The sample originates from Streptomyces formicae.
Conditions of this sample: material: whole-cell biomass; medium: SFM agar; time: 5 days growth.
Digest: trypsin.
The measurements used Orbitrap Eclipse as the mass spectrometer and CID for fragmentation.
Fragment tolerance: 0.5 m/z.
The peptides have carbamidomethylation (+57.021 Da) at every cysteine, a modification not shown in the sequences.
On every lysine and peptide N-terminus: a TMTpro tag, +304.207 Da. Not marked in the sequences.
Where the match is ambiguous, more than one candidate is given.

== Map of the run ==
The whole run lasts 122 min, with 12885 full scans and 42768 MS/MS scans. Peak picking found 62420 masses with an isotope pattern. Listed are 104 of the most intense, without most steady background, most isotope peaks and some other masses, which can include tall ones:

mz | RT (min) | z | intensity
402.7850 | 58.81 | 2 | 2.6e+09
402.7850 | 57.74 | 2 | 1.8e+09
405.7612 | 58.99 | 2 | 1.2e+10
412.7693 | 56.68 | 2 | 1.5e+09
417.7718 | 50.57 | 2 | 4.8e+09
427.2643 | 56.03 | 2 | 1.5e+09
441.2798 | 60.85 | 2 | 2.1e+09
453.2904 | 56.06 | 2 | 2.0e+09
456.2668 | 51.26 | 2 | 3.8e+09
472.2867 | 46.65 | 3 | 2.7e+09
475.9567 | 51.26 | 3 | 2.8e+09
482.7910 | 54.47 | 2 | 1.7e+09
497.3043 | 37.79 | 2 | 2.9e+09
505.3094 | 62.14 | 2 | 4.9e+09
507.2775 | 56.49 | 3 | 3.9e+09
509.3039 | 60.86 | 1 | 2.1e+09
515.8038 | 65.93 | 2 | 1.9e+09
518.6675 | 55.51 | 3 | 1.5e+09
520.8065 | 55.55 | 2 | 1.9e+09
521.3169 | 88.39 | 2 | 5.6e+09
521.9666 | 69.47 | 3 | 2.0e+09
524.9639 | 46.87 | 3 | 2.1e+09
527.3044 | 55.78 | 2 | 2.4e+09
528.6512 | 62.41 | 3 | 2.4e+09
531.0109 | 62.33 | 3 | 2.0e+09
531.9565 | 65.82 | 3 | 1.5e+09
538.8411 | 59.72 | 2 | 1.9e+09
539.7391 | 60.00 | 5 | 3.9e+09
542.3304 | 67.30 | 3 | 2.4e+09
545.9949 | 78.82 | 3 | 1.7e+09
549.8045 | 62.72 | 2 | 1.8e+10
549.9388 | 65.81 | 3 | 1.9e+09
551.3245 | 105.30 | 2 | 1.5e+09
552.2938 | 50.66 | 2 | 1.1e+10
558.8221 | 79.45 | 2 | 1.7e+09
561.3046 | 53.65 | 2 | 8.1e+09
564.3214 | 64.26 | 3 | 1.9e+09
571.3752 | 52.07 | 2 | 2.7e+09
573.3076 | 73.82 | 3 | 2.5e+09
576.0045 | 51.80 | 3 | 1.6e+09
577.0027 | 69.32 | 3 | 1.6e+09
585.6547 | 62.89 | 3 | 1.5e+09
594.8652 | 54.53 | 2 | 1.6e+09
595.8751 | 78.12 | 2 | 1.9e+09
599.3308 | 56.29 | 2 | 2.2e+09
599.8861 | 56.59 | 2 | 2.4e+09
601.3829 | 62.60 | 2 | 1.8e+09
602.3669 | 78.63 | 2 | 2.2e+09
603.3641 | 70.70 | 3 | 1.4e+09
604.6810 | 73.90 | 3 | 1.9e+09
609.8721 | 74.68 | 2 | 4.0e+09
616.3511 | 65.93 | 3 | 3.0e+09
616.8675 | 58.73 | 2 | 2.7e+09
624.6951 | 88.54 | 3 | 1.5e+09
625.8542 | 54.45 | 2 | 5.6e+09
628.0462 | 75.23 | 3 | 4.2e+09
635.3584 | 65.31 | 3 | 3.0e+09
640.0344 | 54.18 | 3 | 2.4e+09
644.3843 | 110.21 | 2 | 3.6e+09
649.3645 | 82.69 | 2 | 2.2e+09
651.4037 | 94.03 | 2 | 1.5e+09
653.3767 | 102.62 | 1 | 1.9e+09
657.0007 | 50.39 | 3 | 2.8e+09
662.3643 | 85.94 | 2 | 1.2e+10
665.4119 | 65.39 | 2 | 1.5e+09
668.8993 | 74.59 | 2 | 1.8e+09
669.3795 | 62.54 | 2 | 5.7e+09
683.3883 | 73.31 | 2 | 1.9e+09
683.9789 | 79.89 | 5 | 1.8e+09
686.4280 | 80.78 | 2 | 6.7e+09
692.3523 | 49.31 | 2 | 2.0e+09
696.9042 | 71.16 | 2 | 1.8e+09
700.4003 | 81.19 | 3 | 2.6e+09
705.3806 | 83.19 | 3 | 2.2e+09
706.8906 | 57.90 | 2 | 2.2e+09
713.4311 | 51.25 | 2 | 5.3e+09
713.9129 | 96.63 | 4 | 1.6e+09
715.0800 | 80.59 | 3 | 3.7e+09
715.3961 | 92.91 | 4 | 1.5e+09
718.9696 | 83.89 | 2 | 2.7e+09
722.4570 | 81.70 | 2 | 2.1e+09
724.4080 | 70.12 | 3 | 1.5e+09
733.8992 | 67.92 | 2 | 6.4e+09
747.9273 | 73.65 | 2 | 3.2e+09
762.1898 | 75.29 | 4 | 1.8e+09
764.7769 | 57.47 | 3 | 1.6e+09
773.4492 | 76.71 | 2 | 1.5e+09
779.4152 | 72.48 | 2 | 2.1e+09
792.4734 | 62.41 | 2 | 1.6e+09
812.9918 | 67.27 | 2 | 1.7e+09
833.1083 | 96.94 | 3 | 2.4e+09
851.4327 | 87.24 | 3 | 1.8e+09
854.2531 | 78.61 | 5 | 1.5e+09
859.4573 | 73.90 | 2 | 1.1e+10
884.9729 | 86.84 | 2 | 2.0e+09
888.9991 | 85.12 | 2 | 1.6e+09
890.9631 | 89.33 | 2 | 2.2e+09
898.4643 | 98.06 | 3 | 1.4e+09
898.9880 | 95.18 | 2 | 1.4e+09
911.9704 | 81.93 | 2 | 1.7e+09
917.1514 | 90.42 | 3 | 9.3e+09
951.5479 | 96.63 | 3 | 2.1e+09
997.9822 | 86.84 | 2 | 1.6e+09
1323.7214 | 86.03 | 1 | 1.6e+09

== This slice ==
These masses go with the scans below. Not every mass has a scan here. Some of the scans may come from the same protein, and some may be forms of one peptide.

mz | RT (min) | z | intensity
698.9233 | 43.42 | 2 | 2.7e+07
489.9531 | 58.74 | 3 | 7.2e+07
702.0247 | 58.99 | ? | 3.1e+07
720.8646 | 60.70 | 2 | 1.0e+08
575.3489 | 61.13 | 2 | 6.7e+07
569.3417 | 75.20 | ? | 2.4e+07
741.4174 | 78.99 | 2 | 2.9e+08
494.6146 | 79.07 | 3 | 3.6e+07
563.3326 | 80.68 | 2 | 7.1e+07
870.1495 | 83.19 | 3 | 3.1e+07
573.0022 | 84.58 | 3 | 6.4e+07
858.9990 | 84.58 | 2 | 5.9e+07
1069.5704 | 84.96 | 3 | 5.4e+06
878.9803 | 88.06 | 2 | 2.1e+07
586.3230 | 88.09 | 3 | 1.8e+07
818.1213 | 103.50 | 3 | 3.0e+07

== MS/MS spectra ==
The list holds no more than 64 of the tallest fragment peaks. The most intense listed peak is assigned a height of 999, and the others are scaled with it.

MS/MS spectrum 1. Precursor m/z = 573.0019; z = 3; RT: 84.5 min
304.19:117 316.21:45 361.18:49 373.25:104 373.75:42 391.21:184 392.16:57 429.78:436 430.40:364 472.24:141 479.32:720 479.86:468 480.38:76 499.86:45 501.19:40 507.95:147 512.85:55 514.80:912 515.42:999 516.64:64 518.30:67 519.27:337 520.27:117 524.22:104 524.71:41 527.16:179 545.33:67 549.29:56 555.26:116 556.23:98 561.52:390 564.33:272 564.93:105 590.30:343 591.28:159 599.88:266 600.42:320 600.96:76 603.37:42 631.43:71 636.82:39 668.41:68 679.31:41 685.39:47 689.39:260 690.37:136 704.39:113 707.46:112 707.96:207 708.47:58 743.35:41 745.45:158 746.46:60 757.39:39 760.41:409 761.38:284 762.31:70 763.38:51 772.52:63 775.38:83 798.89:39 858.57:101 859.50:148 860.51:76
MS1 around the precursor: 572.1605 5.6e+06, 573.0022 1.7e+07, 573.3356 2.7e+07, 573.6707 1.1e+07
Fragment assignments: y2+ (304.19), y3+ (391.21), y4+ (519.27), y5+ (590.30), y6+ (689.39), y7+ (760.41), y8+ (859.50), y8++ (430.40), b3+ (631.43), b4+ (745.45), b5+ (858.57), b6++ (479.32), b7++ (514.80), b8++ (564.33), b9++ (599.88), b11++ (707.46), y7-NH3+ (743.35), a3+ (603.37), y3-H2O+ or b4++ (373.25), y3+ iso1 (392.16), y4+ iso1 (520.27), y5+ iso1 (591.28), y6+ iso1 (690.37), b4+ iso1 (746.46), y8+ iso1 (860.51)
Candidate: NLVNLVAVAQSER - 0.99
Protein: Chaperone protein DnaK (KY5_6294c, A0A291QIA0)

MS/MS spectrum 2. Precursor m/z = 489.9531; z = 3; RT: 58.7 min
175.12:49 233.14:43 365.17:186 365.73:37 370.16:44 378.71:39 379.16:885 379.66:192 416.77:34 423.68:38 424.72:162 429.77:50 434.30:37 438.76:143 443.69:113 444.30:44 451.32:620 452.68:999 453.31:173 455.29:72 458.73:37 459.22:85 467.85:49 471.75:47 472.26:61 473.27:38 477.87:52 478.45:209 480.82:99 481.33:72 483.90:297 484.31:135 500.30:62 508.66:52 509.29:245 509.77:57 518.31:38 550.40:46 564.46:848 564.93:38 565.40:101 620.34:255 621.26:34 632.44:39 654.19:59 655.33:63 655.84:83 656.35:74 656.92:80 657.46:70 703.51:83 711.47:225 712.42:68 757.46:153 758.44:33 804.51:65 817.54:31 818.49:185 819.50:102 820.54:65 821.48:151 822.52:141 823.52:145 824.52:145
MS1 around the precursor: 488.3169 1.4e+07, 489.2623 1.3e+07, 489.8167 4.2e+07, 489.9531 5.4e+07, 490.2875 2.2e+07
Fragment assignments: y1+ (451.32), y2+ (564.46), y3+ (711.47), y4++ (424.72), b3+ (620.34), b4+ (757.46), b4++ (379.16), b5++ (452.68), p-H2O+++ (484.31), b3+ iso1 (621.26), y3+ iso1 (712.42), b4+ iso1 (758.44)
Candidate: EADHFLK - 0.98
Protein: Chaperone protein DnaK (KY5_6294c, A0A291QIA0)

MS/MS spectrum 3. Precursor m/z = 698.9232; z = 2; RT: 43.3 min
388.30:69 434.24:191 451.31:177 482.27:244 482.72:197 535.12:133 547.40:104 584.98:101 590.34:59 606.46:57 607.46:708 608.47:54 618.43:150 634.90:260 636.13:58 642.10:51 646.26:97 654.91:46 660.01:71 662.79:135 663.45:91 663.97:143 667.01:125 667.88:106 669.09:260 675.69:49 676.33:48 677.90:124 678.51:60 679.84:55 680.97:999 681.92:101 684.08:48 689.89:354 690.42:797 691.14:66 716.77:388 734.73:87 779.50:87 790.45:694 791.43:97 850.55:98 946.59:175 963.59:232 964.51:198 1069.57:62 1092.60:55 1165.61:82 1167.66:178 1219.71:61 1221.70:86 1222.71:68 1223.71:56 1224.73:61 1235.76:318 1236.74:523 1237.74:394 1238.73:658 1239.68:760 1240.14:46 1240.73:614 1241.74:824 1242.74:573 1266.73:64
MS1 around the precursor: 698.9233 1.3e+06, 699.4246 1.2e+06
Fragment assignments: y1+ (451.31), y2+ (607.46), y4+ (779.50), y5+ (850.55), y6+ (963.59), y6++ (482.27), b1+ (434.24), b2+ (547.40), b3+ (618.43), b5+ (790.45), b6+ (946.59), p-H2O++ (689.89), y2+ iso1 (608.47), b5+ iso1 (791.43)
Candidate: ELAGDRK - 0.80
Protein: Amine oxidase (KY5_6313, A0A291QHY4), if the peptide is right

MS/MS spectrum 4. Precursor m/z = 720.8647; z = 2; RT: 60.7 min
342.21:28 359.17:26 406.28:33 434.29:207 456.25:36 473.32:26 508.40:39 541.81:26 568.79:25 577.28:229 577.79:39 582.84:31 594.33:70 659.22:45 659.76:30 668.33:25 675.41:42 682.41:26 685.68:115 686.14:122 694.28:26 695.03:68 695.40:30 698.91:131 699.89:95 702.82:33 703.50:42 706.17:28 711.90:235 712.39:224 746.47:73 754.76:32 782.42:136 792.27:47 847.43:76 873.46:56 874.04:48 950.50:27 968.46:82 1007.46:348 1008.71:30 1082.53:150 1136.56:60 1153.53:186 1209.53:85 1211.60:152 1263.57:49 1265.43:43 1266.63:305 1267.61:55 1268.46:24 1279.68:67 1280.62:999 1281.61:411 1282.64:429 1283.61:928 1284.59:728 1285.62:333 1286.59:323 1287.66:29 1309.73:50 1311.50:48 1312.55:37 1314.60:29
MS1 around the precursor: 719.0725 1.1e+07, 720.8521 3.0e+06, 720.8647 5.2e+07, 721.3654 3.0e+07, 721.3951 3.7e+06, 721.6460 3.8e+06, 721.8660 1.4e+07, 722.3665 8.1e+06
Fragment assignments: y3+ (359.17), y4+ (473.32), y6+ (746.47), y7+ (847.43), y8+ (1007.46), b1+ (434.29), b2+ (594.33), b3+ (695.40), b4+ (782.42), b5+ (968.46), b6+ (1082.53), b7+ (1153.53), b8+ (1266.63), y3-NH3+ (342.21), y4-NH3+ (456.25), b2-NH3+ (577.28), b5-H2O+ (950.50), b7-NH3+ (1136.56), a1+ (406.28), p-H2O++ (711.90), b8+ iso1 (1267.61)
Candidate: ECTSWNALR - 0.99
Protein: DNA-directed RNA polymerase specialized sigma24 family protein (KY5_2215, A0A291Q6W4)

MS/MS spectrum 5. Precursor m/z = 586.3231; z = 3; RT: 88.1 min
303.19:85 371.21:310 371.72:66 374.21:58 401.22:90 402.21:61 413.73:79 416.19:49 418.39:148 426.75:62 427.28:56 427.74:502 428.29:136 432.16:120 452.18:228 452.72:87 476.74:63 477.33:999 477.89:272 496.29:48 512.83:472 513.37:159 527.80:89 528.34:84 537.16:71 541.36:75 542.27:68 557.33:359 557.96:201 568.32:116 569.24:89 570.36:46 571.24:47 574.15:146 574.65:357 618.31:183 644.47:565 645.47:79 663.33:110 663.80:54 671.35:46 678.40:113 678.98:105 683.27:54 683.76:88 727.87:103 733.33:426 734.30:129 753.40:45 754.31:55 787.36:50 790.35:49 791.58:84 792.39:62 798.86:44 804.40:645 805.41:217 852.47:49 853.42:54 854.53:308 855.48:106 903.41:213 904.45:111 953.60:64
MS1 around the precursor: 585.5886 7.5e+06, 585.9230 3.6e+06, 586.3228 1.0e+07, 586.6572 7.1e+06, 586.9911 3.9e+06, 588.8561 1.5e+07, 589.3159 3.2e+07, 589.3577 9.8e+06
Fragment assignments: y2+ (303.19), y3+ (432.16), y4+ (618.31), y5+ (733.33), y6+ (804.40), y7+ (903.41), y7++ (452.18), y9++ (557.33), b1+ (418.39), b3+ (644.47), b4++ (371.21), b5+ (854.53), b5++ (427.74), b6+ (953.60), b6++ (477.33), b7++ (512.83), b9++ (663.33), b10++ (727.87), y6-NH3+ (787.36), b3+ iso1 (645.47), y5+ iso1 (734.30), y6+ iso1 (805.41), b5+ iso1 (855.48), y7+ iso1 (904.45)
Candidate: LPEPLVADWEQR - 0.99
Protein: MrfA-like Zn-binding domain-containing protein (KY5_6043, A0A291QH79)

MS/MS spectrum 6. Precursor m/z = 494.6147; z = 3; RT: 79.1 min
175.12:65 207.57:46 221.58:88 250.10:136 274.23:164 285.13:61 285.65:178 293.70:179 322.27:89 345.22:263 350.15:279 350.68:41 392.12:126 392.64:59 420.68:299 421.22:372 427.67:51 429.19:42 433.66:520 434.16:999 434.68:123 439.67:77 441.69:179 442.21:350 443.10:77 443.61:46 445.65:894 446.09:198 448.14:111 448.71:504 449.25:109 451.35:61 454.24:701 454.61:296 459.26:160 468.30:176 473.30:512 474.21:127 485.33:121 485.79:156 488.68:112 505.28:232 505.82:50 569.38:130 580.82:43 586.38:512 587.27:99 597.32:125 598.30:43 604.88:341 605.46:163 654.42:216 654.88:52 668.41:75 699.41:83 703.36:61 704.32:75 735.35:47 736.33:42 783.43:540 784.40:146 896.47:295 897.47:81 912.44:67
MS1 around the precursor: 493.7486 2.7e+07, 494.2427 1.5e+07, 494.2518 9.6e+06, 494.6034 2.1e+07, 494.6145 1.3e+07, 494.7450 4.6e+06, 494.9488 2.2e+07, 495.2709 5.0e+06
Fragment assignments: y1+ (175.12), y2+ (274.23), y3+ (345.22), y4+ (473.30), y5+ (586.38), y5++ (293.70), y6+ (699.41), y6++ (350.15), b1+ (468.30), b3+ (668.41), b4+ (783.43), b5+ (896.47), b5++ (448.71), b6++ (505.28), b8++ (604.88), b9++ (654.42), b7++ or y5-NH3+ (569.38), p-H2O+++ (488.68), y4+ iso1 (474.21), y5+ iso1 (587.27), b4+ iso1 (784.40), b5+ iso1 (897.47)
Candidate: YAEDIIQAVR - 0.99
Protein: TIR domain-containing protein (KY5_1256, A0A291Q477)

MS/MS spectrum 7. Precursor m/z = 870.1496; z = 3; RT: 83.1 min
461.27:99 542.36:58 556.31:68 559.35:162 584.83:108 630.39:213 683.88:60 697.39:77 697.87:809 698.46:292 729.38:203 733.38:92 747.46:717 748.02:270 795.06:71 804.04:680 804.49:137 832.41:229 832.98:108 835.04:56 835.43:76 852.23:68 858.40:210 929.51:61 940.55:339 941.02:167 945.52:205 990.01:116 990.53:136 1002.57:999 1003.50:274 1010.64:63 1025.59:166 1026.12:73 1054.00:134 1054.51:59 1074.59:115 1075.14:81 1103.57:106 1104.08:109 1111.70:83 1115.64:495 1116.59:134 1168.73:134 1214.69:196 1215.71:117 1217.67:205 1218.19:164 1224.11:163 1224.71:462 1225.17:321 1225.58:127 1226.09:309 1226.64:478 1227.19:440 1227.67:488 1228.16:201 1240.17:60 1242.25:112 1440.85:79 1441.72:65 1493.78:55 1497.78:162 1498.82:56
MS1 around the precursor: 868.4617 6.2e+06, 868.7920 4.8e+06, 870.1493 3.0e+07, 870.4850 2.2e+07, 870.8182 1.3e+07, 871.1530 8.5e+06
Fragment assignments: y5+ (559.35), y6+ (630.39), y7+ (729.38), y8+ (858.40), y9+ (945.52), y10+ (1002.57), y11+ (1115.64), y12+ (1214.69), y14+ (1440.85), y15+ (1497.78), y22++ (1074.59), b1+ (461.27), b7+ (1010.64), b8+ (1111.70), b8++ (556.31), b9+ (1168.73), b9++ (584.83), b11++ (697.87), b12+ (1493.78), b12++ (747.46), b13++ (804.04), b14++ (832.41), b16++ (940.55), b17++ (990.53), b18++ (1025.59), b19++ (1054.00), b20++ (1104.08), b22++ (1217.67), y5-NH3+ (542.36), b13-H2O++ (795.06), y10+ iso1 (1003.50), y11+ iso1 (1116.59), y12+ iso1 (1215.71), y14+ iso1 (1441.72), y15+ iso1 (1498.82)
Candidate: RPGQGPLTGPEVLGSEVAGVVER - 0.99
Protein: Putative oxidoreductase (KY5_7010c, A0A291QKD2)

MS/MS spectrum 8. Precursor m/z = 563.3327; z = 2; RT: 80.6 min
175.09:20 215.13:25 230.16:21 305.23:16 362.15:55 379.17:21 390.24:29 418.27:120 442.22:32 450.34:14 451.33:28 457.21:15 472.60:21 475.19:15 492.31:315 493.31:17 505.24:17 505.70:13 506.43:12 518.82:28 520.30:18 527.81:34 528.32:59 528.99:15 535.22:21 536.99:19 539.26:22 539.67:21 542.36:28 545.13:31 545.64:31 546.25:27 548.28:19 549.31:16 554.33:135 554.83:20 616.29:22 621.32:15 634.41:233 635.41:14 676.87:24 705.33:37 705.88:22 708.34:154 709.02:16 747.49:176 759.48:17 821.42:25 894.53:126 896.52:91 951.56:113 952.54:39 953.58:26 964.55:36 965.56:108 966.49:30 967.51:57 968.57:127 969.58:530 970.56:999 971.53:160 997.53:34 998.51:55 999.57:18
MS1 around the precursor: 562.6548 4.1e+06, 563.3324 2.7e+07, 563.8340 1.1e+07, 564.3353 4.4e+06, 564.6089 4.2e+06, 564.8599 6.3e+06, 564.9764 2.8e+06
Fragment assignments: y1+ (175.09), y3+ (379.17), y4+ (492.31), y6+ (708.34), b1+ (418.27), b3+ (634.41), b4+ (747.49), b5+ (894.53), b6+ (951.56), y2-NH3+ (215.13), y3-NH3+ (362.15), b3-H2O+ (616.29), a1+ (390.24), p-H2O++ (554.33), y4+ iso1 (493.31), b3+ iso1 (635.41), b6+ iso1 (952.54)
Candidate: ISELFGR - 0.98
Protein: Ectoine hydroxylase (KY5_1780, A0A291Q5I6)

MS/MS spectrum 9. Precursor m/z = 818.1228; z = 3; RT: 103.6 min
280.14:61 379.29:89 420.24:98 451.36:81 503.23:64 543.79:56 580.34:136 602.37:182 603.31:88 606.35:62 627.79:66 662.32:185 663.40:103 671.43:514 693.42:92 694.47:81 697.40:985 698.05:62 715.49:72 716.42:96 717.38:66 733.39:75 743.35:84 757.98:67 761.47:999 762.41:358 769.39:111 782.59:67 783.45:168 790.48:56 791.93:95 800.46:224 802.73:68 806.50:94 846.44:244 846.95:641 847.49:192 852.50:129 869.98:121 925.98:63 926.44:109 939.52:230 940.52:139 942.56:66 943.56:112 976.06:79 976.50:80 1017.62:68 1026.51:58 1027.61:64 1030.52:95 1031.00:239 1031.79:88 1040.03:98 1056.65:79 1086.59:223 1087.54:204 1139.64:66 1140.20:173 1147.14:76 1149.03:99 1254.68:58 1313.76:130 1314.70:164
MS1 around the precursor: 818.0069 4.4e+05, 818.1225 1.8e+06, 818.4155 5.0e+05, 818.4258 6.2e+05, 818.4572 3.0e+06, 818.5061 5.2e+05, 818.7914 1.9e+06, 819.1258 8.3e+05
Fragment assignments: y4+ (503.23), y5+ (602.37), y6+ (715.49), y7+ (852.50), y8+ (939.52), y9+ (1086.59), y9++ (543.79), y12+ (1313.76), y16++ (846.95), b1+ (420.24), b3+ (662.32), b4+ (761.47), b7+ (1026.51), b15++ (926.44), b17++ (1040.03), y6-H2O+ (697.40), b13-H2O++ (791.93), y5+ iso1 (603.31), b3+ iso1 (663.40), b4+ iso1 (762.41), y8+ iso1 (940.52)
Candidate: DIEVPPALGGLFSHIVQAER - 0.99
Protein: MrfA-like Zn-binding domain-containing protein (KY5_6043, A0A291QH79)

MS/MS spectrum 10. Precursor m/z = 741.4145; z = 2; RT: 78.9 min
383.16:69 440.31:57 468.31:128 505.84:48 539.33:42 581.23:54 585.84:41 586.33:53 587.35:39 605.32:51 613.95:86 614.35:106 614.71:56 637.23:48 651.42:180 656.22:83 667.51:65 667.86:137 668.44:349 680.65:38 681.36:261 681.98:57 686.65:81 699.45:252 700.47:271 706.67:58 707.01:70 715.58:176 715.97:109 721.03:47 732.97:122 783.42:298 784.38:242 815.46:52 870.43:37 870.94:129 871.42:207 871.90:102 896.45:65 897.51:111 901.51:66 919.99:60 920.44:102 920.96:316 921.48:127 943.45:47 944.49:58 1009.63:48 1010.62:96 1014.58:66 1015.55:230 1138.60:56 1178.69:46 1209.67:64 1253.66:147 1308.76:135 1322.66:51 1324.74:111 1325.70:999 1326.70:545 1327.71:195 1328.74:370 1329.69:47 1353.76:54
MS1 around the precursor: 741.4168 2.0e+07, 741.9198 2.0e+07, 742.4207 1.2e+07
Same neutral mass as scan 6, at another charge and at about the same time. Recurring here: that scan's b1+, b3+, b4+, b5+, y5+ and y6+.
Fragment assignments: y5+ (586.33), y6+ (699.45), y8+ (943.45), y9+ (1014.58), b1+ (468.31), b2+ (539.33), b3+ (668.44), b4+ (783.42), b5+ (896.45), b6+ (1009.63), a1+ (440.31)
Candidate: YAEDIIQAVR - 0.90
Protein: TIR domain-containing protein (KY5_1256, A0A291Q477)

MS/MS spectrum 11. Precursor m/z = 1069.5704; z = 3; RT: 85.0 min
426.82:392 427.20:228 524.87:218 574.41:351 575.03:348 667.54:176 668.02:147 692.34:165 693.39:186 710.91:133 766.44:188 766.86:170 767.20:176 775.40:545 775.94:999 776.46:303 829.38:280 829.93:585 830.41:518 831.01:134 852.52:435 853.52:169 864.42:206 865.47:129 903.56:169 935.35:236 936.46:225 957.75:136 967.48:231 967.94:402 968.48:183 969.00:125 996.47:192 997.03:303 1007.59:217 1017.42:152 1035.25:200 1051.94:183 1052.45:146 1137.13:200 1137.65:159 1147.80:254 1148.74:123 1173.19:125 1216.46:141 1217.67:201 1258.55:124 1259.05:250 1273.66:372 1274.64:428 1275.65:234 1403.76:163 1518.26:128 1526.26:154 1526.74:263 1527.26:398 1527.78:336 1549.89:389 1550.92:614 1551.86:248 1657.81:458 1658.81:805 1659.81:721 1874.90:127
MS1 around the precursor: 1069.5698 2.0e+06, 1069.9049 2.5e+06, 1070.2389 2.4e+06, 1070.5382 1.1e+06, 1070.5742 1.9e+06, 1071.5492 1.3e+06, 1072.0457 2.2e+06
Fragment assignments: y6+ (692.34), y8+ (864.42), y9+ (935.35), y13+ (1273.66), y17+ (1657.81), y17++ (829.38), b2+ (852.52), b2++ (426.82), b4++ (524.87), b5+ (1147.80), b5++ (574.41), b6++ (667.54), b7++ (710.91), b8+ (1549.89), b8++ (775.94), b12++ (967.94), b13++ (996.47), b16++ (1137.13), b19++ (1258.55), b7-NH3+ (1403.76), b2+ iso1 (853.52), y8+ iso1 (865.47), b5+ iso1 (1148.74)
Candidate: KDPVVWSEPGTEGPIAAGDLAGFER - 0.90
Protein: Ectoine hydroxylase (KY5_1780, A0A291Q5I6)

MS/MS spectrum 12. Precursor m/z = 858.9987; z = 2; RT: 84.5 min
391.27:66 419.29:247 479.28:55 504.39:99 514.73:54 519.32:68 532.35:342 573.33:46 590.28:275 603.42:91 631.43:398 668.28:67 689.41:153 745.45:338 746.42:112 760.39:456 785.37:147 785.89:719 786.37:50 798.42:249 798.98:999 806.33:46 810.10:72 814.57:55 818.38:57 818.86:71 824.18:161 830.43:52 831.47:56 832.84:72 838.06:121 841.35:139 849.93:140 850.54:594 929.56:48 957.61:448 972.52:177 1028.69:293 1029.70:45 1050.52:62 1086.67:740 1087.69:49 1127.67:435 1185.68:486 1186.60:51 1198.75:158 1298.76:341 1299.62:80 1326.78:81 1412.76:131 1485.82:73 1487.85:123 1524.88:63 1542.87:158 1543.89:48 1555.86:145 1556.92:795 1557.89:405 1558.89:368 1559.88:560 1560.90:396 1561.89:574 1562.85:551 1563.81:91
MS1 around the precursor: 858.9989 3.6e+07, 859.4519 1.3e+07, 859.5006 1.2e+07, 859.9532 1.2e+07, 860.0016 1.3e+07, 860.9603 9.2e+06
Same neutral mass as scan 1, at another charge and at about the same time. Recurring here: scan 1's b3+, b4+, y4+, y5+, y6+ and y7+.
Fragment assignments: y4+ (519.32), y5+ (590.28), y6+ (689.41), y7+ (760.39), y9+ (972.52), y10+ (1086.67), y11+ (1185.68), y12+ (1298.76), b1+ (419.29), b2+ (532.35), b3+ (631.43), b4+ (745.45), b6+ (957.61), b7+ (1028.69), b8+ (1127.67), b9+ (1198.75), b10+ (1326.78), b12+ (1542.87), y5-NH3+ (573.33), b12-H2O+ (1524.88), a2+ (504.39), a3+ (603.42), a5+ (830.43), a6+ (929.56), p-H2O++ (849.93), b4+ iso1 (746.42), b7+ iso1 (1029.70), y10+ iso1 (1087.69), y11+ iso1 (1186.60), y12+ iso1 (1299.62), b12+ iso1 (1543.89)
Candidate: NLVNLVAVAQSER - 0.99
Protein: Chaperone protein DnaK (KY5_6294c, A0A291QIA0)

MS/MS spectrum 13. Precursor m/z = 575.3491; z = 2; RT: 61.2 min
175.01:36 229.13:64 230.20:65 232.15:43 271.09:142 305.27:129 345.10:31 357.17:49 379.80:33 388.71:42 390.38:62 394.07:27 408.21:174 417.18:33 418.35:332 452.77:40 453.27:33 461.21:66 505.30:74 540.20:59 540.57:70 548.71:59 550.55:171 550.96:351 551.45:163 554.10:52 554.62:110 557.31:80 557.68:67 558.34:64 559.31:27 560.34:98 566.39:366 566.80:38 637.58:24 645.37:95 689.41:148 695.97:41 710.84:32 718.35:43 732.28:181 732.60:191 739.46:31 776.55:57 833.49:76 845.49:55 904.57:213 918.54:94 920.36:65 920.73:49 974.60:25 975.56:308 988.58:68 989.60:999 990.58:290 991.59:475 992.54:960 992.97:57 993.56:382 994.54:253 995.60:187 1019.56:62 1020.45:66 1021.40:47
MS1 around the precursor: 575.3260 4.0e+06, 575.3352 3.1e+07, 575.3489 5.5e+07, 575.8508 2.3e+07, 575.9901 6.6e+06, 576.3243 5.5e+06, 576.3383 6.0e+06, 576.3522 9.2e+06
Fragment assignments: y1+ (175.01), y5+ (461.21), y7+ (645.37), y8+ (732.60), b1+ (418.35), b2+ (505.30), b4+ (689.41), b5+ (776.55), b6+ (833.49), b7+ (904.57), b8+ (975.56), y2-NH3+ (229.13), y4-NH3+ (357.17), y6-NH3+ (557.31), a1+ (390.38), p-H2O++ (566.39)
Candidate: LSALSGAAR - 0.99
Protein: DNA-directed RNA polymerase specialized sigma24 family protein (KY5_2215, A0A291Q6W4)

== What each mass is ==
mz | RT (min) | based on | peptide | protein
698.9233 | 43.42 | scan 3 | ELAGDRK (uncertain) | Amine oxidase (A0A291QHY4), if the peptide is right
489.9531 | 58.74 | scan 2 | EADHFLK | Chaperone protein DnaK (A0A291QIA0)
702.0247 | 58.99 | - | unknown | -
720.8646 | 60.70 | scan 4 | ECTSWNALR | DNA-directed RNA polymerase specialized sigma24 family protein (A0A291Q6W4)
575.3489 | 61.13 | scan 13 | LSALSGAAR | DNA-directed RNA polymerase specialized sigma24 family protein (A0A291Q6W4)
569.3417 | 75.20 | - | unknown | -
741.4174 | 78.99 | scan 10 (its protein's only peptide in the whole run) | YAEDIIQAVR | TIR domain-containing protein (A0A291Q477) (rests on one peptide)
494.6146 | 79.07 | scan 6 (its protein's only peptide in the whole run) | YAEDIIQAVR | TIR domain-containing protein (A0A291Q477) (rests on one peptide)
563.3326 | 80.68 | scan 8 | ISELFGR | Ectoine hydroxylase (A0A291Q5I6)
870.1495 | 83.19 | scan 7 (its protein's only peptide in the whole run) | RPGQGPLTGPEVLGSEVAGVVER | Putative oxidoreductase (A0A291QKD2) (rests on one peptide)
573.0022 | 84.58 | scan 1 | NLVNLVAVAQSER | Chaperone protein DnaK (A0A291QIA0)
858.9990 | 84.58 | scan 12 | NLVNLVAVAQSER | Chaperone protein DnaK (A0A291QIA0)
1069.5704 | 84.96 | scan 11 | KDPVVWSEPGTEGPIAAGDLAGFER | Ectoine hydroxylase (A0A291Q5I6)
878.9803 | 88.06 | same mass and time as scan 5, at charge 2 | LPEPLVADWEQR | MrfA-like Zn-binding domain-containing protein (A0A291QH79)
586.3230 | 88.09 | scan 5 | LPEPLVADWEQR | MrfA-like Zn-binding domain-containing protein (A0A291QH79)
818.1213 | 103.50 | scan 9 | DIEVPPALGGLFSHIVQAER | MrfA-like Zn-binding domain-containing protein (A0A291QH79)

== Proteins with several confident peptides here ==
- Scans 1, 2 and 12: 2 peptides of Chaperone protein DnaK (KY5_6294c, A0A291QIA0). These scans cover residues 574-580 and 677-689 of its 713 residues.
- Scans 4 and 13: 2 peptides of DNA-directed RNA polymerase specialized sigma24 family protein (KY5_2215, A0A291Q6W4). These scans cover residues 161-169 and 457-465 of its 650 residues.
- Scans 5 and 9: 2 peptides of MrfA-like Zn-binding domain-containing protein (KY5_6043, A0A291QH79). These scans cover residues 374-393 and 445-456 of its 639 residues.
- Scans 8 and 11: 2 peptides of Ectoine hydroxylase (KY5_1780, A0A291Q5I6). These scans cover residues 25-49 and 104-110 of its 299 residues.